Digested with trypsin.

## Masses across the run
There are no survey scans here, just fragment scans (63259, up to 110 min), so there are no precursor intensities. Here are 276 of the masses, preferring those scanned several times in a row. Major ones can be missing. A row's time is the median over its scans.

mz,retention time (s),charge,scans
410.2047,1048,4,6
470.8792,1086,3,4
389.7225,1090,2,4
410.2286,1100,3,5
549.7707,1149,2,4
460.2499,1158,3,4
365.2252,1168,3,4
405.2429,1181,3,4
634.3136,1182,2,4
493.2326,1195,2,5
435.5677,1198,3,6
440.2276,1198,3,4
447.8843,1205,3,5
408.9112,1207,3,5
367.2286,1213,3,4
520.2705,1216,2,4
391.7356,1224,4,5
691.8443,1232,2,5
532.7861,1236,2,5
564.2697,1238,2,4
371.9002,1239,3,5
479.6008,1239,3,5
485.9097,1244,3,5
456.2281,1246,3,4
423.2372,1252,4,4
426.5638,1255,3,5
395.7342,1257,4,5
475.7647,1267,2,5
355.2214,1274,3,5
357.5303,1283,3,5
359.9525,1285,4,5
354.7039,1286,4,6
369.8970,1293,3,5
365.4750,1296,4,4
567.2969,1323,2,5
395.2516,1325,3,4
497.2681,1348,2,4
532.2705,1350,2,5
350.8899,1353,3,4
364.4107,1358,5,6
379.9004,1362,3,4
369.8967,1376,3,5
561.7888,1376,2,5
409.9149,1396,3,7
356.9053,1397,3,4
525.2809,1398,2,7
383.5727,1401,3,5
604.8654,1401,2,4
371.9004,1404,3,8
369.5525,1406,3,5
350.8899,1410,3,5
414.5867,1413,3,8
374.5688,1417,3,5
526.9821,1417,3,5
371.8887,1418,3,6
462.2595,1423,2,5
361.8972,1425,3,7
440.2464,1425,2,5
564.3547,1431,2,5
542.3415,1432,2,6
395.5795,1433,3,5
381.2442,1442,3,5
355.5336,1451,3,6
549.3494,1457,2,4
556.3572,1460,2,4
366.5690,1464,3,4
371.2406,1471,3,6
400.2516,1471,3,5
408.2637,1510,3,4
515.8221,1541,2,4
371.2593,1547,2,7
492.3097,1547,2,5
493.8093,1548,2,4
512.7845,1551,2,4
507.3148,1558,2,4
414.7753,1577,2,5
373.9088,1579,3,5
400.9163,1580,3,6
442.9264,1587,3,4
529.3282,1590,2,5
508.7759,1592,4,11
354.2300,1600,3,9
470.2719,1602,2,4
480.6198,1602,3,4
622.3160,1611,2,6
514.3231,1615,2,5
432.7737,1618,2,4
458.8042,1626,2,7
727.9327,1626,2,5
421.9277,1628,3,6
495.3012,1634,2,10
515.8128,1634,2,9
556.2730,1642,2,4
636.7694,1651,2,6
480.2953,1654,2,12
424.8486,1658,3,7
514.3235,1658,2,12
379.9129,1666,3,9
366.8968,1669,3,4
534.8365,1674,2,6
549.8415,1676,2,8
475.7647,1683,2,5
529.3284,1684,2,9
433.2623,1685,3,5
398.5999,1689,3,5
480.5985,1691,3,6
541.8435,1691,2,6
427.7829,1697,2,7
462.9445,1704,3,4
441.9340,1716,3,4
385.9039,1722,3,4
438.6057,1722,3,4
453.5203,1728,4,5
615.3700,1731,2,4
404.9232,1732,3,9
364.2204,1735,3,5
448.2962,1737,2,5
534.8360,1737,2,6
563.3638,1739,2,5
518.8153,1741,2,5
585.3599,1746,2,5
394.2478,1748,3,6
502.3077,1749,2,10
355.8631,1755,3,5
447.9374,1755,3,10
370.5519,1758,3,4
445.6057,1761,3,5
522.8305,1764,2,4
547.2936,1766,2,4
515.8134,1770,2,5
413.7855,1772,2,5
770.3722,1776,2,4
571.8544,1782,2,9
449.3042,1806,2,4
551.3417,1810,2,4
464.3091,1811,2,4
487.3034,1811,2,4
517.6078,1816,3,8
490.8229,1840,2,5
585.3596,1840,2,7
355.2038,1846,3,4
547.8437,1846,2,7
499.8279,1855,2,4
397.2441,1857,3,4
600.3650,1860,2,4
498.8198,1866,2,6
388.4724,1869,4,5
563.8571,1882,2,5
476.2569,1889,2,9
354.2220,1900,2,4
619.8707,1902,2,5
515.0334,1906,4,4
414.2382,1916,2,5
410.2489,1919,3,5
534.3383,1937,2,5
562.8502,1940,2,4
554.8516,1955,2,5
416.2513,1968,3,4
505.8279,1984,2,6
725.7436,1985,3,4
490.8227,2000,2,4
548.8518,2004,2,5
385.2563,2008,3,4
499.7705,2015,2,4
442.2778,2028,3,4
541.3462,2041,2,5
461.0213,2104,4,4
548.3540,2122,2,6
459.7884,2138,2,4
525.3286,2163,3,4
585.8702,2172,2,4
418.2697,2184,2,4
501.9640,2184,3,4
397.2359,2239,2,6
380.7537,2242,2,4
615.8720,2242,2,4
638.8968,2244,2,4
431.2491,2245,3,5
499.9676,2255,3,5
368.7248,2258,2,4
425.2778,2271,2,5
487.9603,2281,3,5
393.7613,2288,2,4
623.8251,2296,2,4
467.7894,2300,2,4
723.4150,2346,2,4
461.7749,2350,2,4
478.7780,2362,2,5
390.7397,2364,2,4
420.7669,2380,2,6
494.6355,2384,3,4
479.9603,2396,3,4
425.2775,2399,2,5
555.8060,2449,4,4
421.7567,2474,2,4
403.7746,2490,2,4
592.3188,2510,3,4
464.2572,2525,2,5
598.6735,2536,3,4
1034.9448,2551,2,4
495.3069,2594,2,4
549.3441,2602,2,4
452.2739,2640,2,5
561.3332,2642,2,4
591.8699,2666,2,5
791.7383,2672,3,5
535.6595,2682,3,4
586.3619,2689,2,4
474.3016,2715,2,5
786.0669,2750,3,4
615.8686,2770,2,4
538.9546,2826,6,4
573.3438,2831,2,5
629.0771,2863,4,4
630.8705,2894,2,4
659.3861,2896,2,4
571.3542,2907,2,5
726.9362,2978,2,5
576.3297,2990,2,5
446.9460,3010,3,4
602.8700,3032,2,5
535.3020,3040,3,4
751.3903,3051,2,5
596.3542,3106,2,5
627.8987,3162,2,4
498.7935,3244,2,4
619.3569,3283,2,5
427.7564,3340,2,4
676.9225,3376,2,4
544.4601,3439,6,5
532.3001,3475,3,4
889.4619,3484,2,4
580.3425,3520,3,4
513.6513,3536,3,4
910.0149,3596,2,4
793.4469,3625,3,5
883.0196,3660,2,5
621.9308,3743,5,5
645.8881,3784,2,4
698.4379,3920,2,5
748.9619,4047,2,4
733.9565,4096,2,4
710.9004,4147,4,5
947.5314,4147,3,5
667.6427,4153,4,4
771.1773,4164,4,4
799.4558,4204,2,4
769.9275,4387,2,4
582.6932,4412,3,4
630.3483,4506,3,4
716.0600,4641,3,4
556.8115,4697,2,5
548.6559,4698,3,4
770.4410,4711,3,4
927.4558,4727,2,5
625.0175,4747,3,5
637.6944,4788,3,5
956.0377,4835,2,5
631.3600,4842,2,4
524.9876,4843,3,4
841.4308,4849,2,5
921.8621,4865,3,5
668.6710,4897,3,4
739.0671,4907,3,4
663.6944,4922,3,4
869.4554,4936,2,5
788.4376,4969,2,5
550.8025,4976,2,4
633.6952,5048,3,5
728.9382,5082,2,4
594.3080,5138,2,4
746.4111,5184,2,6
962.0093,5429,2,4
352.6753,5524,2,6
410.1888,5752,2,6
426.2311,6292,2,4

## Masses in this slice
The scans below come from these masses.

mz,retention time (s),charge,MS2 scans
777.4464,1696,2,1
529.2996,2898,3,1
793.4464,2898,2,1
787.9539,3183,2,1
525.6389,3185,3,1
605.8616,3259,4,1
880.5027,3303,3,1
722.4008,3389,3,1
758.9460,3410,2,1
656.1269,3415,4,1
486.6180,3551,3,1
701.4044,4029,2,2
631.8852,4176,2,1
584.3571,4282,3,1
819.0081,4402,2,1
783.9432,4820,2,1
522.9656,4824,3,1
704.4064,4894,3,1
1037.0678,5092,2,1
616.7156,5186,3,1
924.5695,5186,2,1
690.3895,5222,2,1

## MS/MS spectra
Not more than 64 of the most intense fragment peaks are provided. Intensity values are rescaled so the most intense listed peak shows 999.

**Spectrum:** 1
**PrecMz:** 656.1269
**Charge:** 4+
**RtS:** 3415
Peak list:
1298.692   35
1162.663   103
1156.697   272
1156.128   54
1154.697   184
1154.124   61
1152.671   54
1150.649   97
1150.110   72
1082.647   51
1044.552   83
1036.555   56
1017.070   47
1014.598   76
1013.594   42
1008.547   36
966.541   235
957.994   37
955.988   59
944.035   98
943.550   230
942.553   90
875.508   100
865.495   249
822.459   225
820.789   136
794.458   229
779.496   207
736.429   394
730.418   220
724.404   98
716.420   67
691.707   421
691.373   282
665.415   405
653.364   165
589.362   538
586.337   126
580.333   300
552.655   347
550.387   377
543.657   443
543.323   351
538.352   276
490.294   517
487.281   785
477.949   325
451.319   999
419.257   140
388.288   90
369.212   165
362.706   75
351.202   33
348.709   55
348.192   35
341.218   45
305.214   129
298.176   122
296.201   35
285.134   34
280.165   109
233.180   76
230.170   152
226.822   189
ID: (tmtpro)-NAVFHD(-h2o)GK(tmtpro)PVTAEDVK(tmtpro), 85%
Annotation: int(PVT-H2O) 280.165; int(FH) 285.134; int(PVT) 298.176; whole tag 305.214; int(PVTA) 369.212; b1+ 419.257; y1+ 451.319; b8+++ 487.281; b2+ 490.294; y2+ 550.387; b10+++ 552.655; b11+++ 586.337; b3+ 589.362; y3+ 665.415; b14+++ 691.373; b14+++ iso1 691.707; int(HD(-h2o)GK(tmtpro)) 724.404; b8++ 730.418; b4+ 736.429; y4+ 794.458; y5+ 865.495; y6+ 966.541; y13-NH3++ 1008.547; y13++ 1017.070; b14++ 1036.555; y8+ 1162.663

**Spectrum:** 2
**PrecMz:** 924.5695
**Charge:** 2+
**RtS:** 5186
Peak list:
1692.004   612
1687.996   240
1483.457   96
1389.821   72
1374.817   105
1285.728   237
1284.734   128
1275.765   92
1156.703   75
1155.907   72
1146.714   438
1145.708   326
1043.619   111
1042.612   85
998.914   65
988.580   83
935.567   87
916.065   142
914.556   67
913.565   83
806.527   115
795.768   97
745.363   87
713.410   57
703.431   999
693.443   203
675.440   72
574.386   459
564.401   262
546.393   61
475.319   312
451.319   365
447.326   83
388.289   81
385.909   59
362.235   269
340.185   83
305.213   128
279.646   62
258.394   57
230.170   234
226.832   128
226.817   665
ID: (tmtpro)-GLVEPLELELK(tmtpro), 99%
Annotation: whole tag 305.213; int(EPL) 340.185; b1+ 362.235; a2+ 447.326; y1+ 451.319; b2+ 475.319; a3+ 546.393; y2+ 564.401; b3+ 574.386; y3-H2O+ 675.440; y3+ 693.443; b4+ 703.431; y4+ 806.527; b6+ 913.565; prec-NH3++ 916.065; y5+ 935.567; b7+ 1042.612; b7+ iso1 1043.619; y7+ 1145.708; y7+ iso1 1146.714; b9+ 1284.734

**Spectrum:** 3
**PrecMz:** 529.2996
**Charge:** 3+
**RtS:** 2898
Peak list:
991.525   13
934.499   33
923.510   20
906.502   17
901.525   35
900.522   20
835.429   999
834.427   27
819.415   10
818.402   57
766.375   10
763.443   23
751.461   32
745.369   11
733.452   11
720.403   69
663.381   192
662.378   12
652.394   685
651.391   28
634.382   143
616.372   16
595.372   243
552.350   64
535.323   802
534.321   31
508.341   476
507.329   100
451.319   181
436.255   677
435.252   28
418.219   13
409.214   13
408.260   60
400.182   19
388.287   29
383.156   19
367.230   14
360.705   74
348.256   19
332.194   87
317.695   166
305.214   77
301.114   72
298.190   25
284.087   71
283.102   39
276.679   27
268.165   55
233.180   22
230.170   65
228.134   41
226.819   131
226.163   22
ID: (tmtpro)-MVQGDVGSGK(tmtpro), 99%
Annotation: y1++ 226.163; int(VQ) 228.134; y3++ 298.190; int(QGD) 301.114; whole tag 305.214; y4-H2O++ 317.695; y5-H2O++ 367.230; int(VQGD) 400.182; a1+ 408.260; b1+ 436.255; y1+ 451.319; a2+ 507.329; y2+ 508.341; b2+ 535.323; y3+ 595.372; y4-H2O+ 634.382; y4+ 652.394; b3+ 663.381; b4+ 720.403; y5-H2O+ 733.452; y5+ 751.461; b5-NH3+ 818.402; b5+ 835.429; a6+ 906.502; y7+ 923.510; b6+ 934.499; b7+ 991.525

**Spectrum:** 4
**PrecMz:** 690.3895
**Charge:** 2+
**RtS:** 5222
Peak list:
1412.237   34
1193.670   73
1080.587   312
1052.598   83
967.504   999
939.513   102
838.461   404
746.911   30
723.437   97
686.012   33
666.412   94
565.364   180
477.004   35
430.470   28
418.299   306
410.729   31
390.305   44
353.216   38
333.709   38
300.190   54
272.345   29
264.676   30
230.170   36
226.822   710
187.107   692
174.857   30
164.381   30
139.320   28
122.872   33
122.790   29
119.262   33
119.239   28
ID: (tmtpro)-IFTGDEILPA, 99%
Annotation: y2+ 187.107; y3+ 300.190; a1+ 390.305; b1+ 418.299; b2+ 565.364; b3+ 666.412; b4+ 723.437; b5+ 838.461; a6+ 939.513; b6+ 967.504; a7+ 1052.598; b7+ 1080.587; b8+ 1193.670

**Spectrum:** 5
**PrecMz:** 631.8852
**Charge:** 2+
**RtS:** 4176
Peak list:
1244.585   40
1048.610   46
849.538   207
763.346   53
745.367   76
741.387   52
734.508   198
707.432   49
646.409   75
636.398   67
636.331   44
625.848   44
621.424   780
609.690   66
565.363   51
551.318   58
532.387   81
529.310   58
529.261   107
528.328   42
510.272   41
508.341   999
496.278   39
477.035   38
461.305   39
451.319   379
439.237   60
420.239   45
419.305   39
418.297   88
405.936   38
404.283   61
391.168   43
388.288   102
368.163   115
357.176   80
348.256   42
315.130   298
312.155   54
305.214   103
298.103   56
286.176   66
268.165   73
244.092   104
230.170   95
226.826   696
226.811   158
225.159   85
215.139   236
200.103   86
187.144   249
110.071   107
ID: TLAQDILGK(tmtpro), 99%
Annotation: a2+ 187.144; int(AQ) 200.103; b2+ 215.139; int(QD) 244.092; b3-H2O+ 268.165; b3+ 286.176; whole tag 305.214; int(AQD) 315.130; int(QDI) 357.176; y1+ 451.319; y2+ 508.341; b5+ 529.261; y3+ 621.424; y4+ 734.508; y5+ 849.538

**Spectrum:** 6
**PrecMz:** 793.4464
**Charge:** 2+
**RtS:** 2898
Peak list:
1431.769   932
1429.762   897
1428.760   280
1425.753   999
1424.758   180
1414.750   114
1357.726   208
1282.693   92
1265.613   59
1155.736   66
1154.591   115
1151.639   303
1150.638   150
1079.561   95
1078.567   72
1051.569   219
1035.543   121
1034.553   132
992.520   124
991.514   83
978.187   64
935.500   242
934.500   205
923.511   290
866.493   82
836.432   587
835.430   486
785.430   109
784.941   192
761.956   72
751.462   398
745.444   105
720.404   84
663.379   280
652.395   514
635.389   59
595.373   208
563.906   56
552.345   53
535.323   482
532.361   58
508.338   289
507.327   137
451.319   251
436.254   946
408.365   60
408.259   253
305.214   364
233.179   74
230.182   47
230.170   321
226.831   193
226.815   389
Same neutral mass as scan 3, in a different charge state and at about the same time. Shared peaks include that scan's b6+, b7+, y1+, y2+, y3+, y4+, y5+ and y7+.
ID: (tmtpro)-MVQGDVGSGK(tmtpro), 99%
Annotation: whole tag 305.214; a1+ 408.259; b1+ 436.254; y1+ 451.319; a2+ 507.327; y2+ 508.338; b2+ 535.323; y3+ 595.373; a3+ 635.389; y4+ 652.395; b3+ 663.379; b4+ 720.404; y5+ 751.462; b5+ 835.430; y6+ 866.493; y7+ 923.511; b6+ 934.500; b6+ iso1 935.500; b7+ 991.514; y8-NH3+ 1034.553; y8+ 1051.569; y9+ 1150.638

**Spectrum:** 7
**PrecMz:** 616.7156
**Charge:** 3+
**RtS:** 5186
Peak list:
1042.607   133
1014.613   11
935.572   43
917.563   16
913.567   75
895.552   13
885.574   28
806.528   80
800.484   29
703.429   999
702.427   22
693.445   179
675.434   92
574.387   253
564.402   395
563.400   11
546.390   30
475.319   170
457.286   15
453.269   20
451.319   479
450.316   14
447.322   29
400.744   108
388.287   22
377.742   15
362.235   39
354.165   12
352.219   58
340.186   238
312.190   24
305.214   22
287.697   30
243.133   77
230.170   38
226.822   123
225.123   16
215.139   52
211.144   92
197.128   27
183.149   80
The same neutral mass as scan 2, in a different charge state and at about the same time. The peaks in common include scan 2's b4+, b6+, b7+, y1+, y2+, y3+, y4+ and y5+.
ID: (tmtpro)-GLVEPLELELK(tmtpro), 99%
Annotation: int(PL-CO) 183.149; int(PL) 211.144; int(LE-CO) 215.139; int(LE-H2O) 225.123; int(LE) 243.133; whole tag 305.214; int(EPL) 340.186; b1+ 362.235; a2+ 447.322; y1+ 451.319; int(PLEL) 453.269; b2+ 475.319; a3+ 546.390; y2+ 564.402; b3+ 574.387; y3-H2O+ 675.434; y3+ 693.445; b4+ 703.429; b5+ 800.484; y4+ 806.528; a6+ 885.574; b6-H2O+ 895.552; b6+ 913.567; y5-H2O+ 917.563; y5+ 935.572; a7+ 1014.613; b7+ 1042.607

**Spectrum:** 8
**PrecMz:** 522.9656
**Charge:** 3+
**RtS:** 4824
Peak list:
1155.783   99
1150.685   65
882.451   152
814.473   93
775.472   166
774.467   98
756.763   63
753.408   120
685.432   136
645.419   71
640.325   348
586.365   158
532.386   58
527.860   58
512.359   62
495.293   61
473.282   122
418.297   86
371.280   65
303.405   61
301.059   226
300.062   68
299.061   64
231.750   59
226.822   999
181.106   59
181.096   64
ID: (tmtpro)-YDGIEVLNLAR, 99%
Annotation: y4+ 473.282; y5+ 586.365; b3+ 640.325; y6+ 685.432; b4+ 753.408; y7+ 814.473; b5+ 882.451

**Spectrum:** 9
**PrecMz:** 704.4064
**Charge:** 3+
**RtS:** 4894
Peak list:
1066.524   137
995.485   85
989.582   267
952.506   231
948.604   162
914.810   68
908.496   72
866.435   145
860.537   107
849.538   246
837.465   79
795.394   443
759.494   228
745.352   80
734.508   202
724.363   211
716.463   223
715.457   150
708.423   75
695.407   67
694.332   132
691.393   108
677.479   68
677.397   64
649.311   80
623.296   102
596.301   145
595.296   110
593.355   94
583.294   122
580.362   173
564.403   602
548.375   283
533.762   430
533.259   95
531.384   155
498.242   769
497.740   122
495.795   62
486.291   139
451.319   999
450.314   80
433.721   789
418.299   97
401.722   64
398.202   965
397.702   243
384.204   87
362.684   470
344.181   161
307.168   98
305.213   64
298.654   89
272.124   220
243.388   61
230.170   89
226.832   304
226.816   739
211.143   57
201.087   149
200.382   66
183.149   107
ID: (tmtpro)-ILLDTELTAEQEK(tmtpro), 99%
Annotation: whole tag 305.213; b1+ 418.299; y1+ 451.319; b2+ 531.384; y2+ 580.362; y3-NH3+ 691.393; y3+ 708.423; b4+ 759.494; y4+ 837.465; b5+ 860.537; y5+ 908.496; b6+ 989.582

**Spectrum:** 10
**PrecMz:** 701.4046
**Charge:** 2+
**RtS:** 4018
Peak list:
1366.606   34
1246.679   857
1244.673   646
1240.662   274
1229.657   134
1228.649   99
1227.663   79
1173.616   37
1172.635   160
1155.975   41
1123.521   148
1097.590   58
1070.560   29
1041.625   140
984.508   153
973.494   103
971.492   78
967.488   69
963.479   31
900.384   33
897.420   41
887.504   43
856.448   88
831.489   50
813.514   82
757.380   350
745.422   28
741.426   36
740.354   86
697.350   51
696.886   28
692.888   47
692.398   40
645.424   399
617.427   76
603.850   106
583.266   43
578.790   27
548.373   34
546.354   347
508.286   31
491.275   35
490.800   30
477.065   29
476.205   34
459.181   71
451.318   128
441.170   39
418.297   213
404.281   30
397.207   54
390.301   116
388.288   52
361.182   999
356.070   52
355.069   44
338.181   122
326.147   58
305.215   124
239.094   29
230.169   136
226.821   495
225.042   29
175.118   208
ID: (tmtpro)-LQVPALDGER, 99%
Annotation: y1+ 175.118; whole tag 305.215; y3+ 361.182; a1+ 390.301; int(PALD) 397.207; b1+ 418.297; y4-NH3+ 459.181; y4+ 476.205; b2+ 546.354; int(PALDGE) 583.266; a3+ 617.427; b3+ 645.424; prec-H2O++ 692.398; prec-NH3++ 692.888; y7-NH3+ 740.354; y7+ 757.380; b5+ 813.514; y8+ 856.448; y9-NH3+ 967.488; y9+ 984.508; b7+ 1041.625

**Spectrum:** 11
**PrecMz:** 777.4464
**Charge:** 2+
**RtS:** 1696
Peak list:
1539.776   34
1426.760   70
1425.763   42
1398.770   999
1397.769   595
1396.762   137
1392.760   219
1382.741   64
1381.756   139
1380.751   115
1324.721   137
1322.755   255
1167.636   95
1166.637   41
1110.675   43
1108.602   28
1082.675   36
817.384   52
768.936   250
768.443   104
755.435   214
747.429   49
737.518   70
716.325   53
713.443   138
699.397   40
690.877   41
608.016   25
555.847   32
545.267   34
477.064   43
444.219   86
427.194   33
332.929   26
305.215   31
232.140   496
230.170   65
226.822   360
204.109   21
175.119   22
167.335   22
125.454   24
ID: (tmtpro)-K(tmtpro)TGNTPDGR, 99%
Annotation: y1+ 175.119; y2+ 232.140; whole tag 305.215; y4-NH3+ 427.194; y4+ 444.219; y5+ 545.267; b5++ 555.847; y7+ 716.325; b1+ 737.518; prec-H2O++ 768.443; prec-NH3++ 768.936; y8+ 817.384; a5+ 1082.675; b5+ 1110.675; b7+ 1322.755

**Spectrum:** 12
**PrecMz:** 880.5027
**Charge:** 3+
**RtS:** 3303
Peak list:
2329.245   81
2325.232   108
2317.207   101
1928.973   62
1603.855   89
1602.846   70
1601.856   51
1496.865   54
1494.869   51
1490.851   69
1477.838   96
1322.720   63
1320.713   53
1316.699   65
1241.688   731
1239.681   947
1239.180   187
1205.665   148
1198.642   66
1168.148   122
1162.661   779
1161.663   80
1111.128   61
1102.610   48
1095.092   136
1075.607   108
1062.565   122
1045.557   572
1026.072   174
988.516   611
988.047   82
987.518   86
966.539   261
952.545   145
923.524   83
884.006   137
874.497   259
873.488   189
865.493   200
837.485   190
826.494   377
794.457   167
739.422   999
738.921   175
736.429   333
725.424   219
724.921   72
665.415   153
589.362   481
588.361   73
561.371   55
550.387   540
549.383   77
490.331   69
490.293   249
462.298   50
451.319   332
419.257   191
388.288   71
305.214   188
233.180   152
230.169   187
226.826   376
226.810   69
Relative to scan 1, the neutral mass is about 18.01 Da heavier. The peaks in common include that scan's b4+, y1+, y2+, y3+, y4+, y5+, y6+ and y8+. Moved by the same mass, divided by the ion's charge: that scan's b8++ to 739.422, y13++ to 1026.072.
ID: (tmtpro)-NAVFHDGK(tmtpro)PVTAEDVK(tmtpro), 99%
Annotation: whole tag 305.214; b1+ 419.257; y1+ 451.319; a2+ 462.298; b2+ 490.293; int(GK(tmtpro)) 490.331; y2+ 550.387; a3+ 561.371; b3+ 589.362; y3+ 665.415; b4+ 736.429; b8++ 739.422; y4+ 794.457; y10++ 826.494; b10++ 837.485; y5+ 865.493; b5+ 873.488; prec-H2O+++ 874.497; y11++ 884.006; b12++ 923.524; y12++ 952.545; y6+ 966.539; b13++ 988.047; b6+ 988.516; y13++ 1026.072; y14++ 1075.607; b15++ 1095.092; y15-NH3++ 1102.610; y15++ 1111.128; y8+ 1162.661; b8+ 1477.838

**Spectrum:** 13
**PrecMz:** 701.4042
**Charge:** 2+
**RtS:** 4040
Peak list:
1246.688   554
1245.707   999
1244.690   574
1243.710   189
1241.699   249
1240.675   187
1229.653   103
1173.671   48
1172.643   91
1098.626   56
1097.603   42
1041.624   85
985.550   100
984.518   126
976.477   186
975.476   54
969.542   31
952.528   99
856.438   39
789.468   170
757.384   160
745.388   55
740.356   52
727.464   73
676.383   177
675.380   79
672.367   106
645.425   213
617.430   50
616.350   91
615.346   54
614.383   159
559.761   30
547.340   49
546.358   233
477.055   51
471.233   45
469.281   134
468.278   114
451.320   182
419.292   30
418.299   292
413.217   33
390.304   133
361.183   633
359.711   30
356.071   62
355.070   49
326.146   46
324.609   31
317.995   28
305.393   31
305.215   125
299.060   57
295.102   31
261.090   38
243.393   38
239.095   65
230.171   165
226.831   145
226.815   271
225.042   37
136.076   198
The same precursor as scan 10 and at about the same time. Recurring here: scan 10's b1+, b2+, b3+, b7+, y3+, y7+ and y9+.
ID: (tmtpro)-LQVPALDGER, 98%
Annotation: whole tag 305.215; y3+ 361.183; a1+ 390.304; b1+ 418.299; b2+ 546.358; a3+ 617.430; b3+ 645.425; y7-NH3+ 740.356; y7+ 757.384; y9+ 984.518; b7+ 1041.624

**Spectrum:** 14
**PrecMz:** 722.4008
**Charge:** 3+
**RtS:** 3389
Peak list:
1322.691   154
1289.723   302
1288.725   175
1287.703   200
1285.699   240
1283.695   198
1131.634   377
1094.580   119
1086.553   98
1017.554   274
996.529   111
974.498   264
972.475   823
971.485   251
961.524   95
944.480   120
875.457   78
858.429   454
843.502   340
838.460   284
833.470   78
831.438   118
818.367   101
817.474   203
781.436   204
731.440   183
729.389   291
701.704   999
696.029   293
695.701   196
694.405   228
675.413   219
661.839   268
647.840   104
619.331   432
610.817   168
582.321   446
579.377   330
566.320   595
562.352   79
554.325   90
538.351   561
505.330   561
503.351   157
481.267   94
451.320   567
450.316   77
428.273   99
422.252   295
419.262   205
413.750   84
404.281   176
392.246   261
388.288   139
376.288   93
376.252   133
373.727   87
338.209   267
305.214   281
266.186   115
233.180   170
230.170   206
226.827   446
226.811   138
ID: (tmtpro)-SIPAGSYNIDPAHSK(tmtpro), 99%
Annotation: whole tag 305.214; y3++ 338.209; y4++ 373.727; b1+ 392.246; y5++ 422.252; y1+ 451.320; b2+ 505.330; y2+ 538.351; y3+ 675.413; b6+ 817.474; y5+ 843.502; b8+ 1094.580; b10+ 1322.691

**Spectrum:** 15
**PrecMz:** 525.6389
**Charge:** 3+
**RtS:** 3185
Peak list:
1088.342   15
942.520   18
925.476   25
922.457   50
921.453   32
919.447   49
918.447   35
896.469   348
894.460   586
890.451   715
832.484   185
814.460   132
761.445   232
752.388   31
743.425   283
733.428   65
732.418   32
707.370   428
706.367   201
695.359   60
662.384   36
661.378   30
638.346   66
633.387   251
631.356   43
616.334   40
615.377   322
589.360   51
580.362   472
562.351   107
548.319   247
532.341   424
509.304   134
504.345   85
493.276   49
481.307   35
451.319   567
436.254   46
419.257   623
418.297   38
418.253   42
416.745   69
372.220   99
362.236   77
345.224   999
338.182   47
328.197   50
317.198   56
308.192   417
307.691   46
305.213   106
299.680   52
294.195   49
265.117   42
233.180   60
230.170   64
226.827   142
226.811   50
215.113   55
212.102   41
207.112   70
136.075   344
ID: (tmtpro)-NLTQAYEK(tmtpro), 99%
Annotation: imm(Y) 136.075; whole tag 305.213; y3++ 372.220; b1+ 419.257; y1+ 451.319; a2+ 504.345; b2+ 532.341; y2-H2O+ 562.351; y2+ 580.362; b3-H2O+ 615.377; b3+ 633.387; y3+ 743.425; b4+ 761.445; y4+ 814.460; b5+ 832.484; y5+ 942.520

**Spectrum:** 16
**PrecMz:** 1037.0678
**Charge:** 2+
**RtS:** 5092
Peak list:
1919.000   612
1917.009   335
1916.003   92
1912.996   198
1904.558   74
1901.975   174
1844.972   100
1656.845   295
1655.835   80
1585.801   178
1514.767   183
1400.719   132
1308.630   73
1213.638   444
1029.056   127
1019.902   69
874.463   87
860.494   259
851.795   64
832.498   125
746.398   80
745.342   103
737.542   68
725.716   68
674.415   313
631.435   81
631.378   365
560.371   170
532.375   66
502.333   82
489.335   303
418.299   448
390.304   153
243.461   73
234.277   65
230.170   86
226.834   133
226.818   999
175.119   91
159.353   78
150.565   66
ID: (tmtpro)-LAANWPLEQDELLTR, 99%
Annotation: y1+ 175.119; a1+ 390.304; b1+ 418.299; b2+ 489.335; y4+ 502.333; a3+ 532.375; b3+ 560.371; y5+ 631.378; b4+ 674.415; y6+ 746.398; a5+ 832.498; b5+ 860.494; y7+ 874.463; y10+ 1213.638; y14+ 1655.835

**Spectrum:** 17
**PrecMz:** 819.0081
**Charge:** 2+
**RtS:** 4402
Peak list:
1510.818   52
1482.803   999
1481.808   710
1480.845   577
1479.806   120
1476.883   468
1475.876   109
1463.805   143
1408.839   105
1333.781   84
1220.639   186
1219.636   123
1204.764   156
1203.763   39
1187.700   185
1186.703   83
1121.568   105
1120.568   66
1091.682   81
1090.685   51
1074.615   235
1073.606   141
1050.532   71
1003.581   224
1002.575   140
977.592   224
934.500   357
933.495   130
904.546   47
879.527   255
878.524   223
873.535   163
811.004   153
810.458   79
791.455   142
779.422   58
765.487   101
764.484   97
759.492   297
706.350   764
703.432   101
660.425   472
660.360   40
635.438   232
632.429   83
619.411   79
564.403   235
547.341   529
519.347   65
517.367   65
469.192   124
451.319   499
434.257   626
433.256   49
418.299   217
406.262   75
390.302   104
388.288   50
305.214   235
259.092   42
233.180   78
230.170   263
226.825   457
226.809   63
ID: (tmtpro)-ELIVNEALK(tmtpro), 99%
Annotation: whole tag 305.214; a1+ 406.262; b1+ 434.257; y1+ 451.319; a2+ 519.347; b2+ 547.341; y2+ 564.403; a3+ 632.429; y3+ 635.438; b3+ 660.425; b4+ 759.492; y4+ 764.484; b5+ 873.535; y5+ 878.524; y6+ 977.592; b6+ 1002.575; b7+ 1073.606; y7+ 1090.685; b8+ 1186.703; y8+ 1203.763

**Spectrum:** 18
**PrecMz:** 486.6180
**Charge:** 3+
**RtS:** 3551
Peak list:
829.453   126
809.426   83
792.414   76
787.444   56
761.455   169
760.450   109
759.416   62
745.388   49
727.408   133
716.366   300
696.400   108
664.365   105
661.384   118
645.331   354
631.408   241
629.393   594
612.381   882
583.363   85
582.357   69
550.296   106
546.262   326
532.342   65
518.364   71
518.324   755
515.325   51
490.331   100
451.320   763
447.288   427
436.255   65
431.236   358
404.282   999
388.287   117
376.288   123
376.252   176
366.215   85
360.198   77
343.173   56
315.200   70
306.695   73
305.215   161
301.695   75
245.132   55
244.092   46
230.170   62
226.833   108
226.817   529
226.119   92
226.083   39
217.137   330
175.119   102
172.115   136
ID: (tmtpro)-VPQLAVDAQGR, 99%
Annotation: y1+ 175.119; whole tag 305.215; y3-NH3+ 343.173; y3+ 360.198; a1+ 376.288; b1+ 404.282; y4+ 431.236; y5+ 546.262; b3+ 629.393; y6+ 645.331; y7+ 716.366; y8+ 829.453
Likely co-fragmented peptide: (tmtpro)-AAALENMK(tmtpro) (3+, m/z 485.95): b2+ 447.288; y1+ 451.320; b3+ 518.324; y2+ 582.357; b4+ 631.408; y3+ 696.400; b5+ 760.450

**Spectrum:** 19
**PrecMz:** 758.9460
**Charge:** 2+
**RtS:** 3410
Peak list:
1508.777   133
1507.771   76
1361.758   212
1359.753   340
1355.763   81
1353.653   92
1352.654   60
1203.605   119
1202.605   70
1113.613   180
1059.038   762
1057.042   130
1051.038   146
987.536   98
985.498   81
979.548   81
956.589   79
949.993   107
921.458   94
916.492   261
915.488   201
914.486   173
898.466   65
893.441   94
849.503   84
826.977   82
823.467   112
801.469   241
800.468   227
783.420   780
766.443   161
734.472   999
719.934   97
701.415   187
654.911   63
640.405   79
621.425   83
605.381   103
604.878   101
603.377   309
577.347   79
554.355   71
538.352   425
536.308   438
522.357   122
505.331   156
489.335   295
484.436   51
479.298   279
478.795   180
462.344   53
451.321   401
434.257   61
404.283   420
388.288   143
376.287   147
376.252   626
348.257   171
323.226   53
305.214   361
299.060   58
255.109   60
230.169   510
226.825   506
ID: (tmtpro)-VTYDPVSK(tmtpro), 99%
Annotation: whole tag 305.214; a1+ 376.287; b1+ 404.283; y1+ 451.321; b2+ 505.331; y2+ 538.352; a3+ 640.405; y4+ 734.472; b4+ 783.420; y5+ 849.503; b6+ 979.548; y7+ 1113.613
Likely co-fragmented peptide: (tmtpro)-AINYGYTDDRVYSK(tmtpro) (3+, m/z 758.40): b2+ 489.335; b3+ 603.377; y3+ 701.415; b4+ 766.443; b5+ 823.467; y5+ 956.589; b8+ 1202.605; y10+ 1507.771

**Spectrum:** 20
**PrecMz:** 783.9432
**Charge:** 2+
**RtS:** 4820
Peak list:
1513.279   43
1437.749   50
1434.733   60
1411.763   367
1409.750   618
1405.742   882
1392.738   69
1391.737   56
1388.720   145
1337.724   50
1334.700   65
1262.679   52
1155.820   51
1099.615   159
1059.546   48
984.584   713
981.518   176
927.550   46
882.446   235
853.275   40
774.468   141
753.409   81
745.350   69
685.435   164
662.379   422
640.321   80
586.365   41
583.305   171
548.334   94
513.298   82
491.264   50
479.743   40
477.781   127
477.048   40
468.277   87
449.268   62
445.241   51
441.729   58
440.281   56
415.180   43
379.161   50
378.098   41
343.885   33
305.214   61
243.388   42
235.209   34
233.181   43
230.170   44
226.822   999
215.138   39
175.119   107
The same neutral mass as scan 8, at another charge and at about the same time. The peaks in common include scan 8's b3+, b4+, b5+, y5+ and y6+.
ID: (tmtpro)-YDGIEVLNLAR, 99%
Annotation: y1+ 175.119; whole tag 305.214; int(DGIE) 415.180; a1+ 440.281; b1+ 468.277; b2+ 583.305; y5+ 586.365; b3+ 640.321; y6+ 685.435; b4+ 753.409; b5+ 882.446; y8+ 927.550; b6+ 981.518; y9+ 984.584; y10+ 1099.615

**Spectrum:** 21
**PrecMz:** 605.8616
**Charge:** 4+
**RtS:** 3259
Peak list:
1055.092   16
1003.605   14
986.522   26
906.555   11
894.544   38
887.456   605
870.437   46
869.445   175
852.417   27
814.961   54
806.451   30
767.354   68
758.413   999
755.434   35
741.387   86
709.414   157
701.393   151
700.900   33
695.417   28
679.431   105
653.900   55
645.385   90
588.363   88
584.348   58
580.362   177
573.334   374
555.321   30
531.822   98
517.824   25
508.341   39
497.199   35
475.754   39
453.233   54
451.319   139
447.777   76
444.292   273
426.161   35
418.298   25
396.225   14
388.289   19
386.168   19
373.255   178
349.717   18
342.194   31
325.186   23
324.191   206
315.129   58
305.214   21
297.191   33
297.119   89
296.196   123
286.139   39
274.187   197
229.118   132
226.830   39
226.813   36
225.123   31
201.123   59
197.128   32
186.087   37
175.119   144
ID: HQK(tmtpro)PVPALNQPGGIVEK(tmtpro), 99%
Annotation: whole tag 305.214; b3++ 349.717; b5++ 447.777; y1+ 451.319; b7++ 531.822; y2+ 580.362; b8++ 588.363; b9++ 645.385; y3+ 679.431; b10-NH3++ 700.900; b10++ 709.414; y12-NH3++ 755.434; b13-NH3++ 806.451; b13++ 814.961; b5+ 894.544; y6+ 906.555; y7+ 1003.605

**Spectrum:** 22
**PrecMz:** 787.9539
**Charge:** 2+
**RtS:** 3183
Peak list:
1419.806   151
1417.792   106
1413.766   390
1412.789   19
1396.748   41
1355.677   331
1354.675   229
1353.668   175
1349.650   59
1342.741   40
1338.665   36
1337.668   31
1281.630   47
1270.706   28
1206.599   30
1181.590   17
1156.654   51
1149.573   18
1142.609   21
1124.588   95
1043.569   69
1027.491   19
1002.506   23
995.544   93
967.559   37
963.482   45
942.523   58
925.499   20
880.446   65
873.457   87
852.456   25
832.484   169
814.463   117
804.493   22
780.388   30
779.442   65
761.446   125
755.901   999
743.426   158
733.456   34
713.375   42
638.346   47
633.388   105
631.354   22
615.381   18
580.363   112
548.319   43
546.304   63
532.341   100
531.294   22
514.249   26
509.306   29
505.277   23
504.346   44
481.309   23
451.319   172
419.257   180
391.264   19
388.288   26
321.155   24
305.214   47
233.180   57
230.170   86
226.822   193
Same neutral mass as scan 15, at another charge and at about the same time. Shared peaks include that scan's b3+, b4+, b5+, y1+, y2+, y3+, y4+ and y5+.
ID: (tmtpro)-NLTQAYEK(tmtpro), 99%
Annotation: whole tag 305.214; a1+ 391.264; b1+ 419.257; y1+ 451.319; a2+ 504.346; b2+ 532.341; y2+ 580.363; b3-H2O+ 615.381; b3+ 633.388; a4+ 733.456; y3+ 743.426; b4+ 761.446; prec-NH3++ 779.442; a5+ 804.493; y4+ 814.463; b5+ 832.484; y5-NH3+ 925.499; y5+ 942.523; b6+ 995.544; y6+ 1043.569; b7+ 1124.588; y7+ 1156.654

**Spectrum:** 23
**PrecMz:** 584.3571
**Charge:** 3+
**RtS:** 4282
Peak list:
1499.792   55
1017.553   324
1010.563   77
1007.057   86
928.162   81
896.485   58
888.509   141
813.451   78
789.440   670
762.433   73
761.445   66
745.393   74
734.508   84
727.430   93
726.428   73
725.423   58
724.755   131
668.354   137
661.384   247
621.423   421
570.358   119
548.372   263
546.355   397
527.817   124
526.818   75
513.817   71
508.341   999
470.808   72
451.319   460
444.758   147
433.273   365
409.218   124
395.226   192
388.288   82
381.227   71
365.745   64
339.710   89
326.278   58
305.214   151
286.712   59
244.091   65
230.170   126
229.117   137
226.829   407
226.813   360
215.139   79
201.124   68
ID: (tmtpro)-QLN(deam)QVEILGK(tmtpro), 98%
Annotation: int(LN(deam)-CO) 201.124; int(LN(deam)) 229.117; int(N(deam)Q) 244.091; whole tag 305.214; b1+ 433.273; y1+ 451.319; y2+ 508.341; b2+ 546.355; y3+ 621.423; b3+ 661.384; y4+ 734.508; a4+ 761.445; b4+ 789.440; b5+ 888.509; b6+ 1017.553

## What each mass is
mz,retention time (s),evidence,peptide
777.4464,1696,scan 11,(tmtpro)-K(tmtpro)TGNTPDGR
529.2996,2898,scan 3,(tmtpro)-MVQGDVGSGK(tmtpro)
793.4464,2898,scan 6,(tmtpro)-MVQGDVGSGK(tmtpro)
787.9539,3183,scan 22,(tmtpro)-NLTQAYEK(tmtpro)
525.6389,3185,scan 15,(tmtpro)-NLTQAYEK(tmtpro)
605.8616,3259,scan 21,HQK(tmtpro)PVPALNQPGGIVEK(tmtpro)
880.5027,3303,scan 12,(tmtpro)-NAVFHDGK(tmtpro)PVTAEDVK(tmtpro)
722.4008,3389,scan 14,(tmtpro)-SIPAGSYNIDPAHSK(tmtpro)
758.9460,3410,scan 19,(tmtpro)-VTYDPVSK(tmtpro)
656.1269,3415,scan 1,(tmtpro)-NAVFHD(-h2o)GK(tmtpro)PVTAEDVK(tmtpro)
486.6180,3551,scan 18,(tmtpro)-VPQLAVDAQGR
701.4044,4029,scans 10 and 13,(tmtpro)-LQVPALDGER
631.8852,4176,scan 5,TLAQDILGK(tmtpro)
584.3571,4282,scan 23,(tmtpro)-QLN(deam)QVEILGK(tmtpro)
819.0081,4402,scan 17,(tmtpro)-ELIVNEALK(tmtpro)
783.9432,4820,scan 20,(tmtpro)-YDGIEVLNLAR
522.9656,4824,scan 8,(tmtpro)-YDGIEVLNLAR
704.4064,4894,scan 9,(tmtpro)-ILLDTELTAEQEK(tmtpro)
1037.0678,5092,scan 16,(tmtpro)-LAANWPLEQDELLTR
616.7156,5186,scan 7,(tmtpro)-GLVEPLELELK(tmtpro)
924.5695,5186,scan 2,(tmtpro)-GLVEPLELELK(tmtpro)
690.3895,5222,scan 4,(tmtpro)-IFTGDEILPA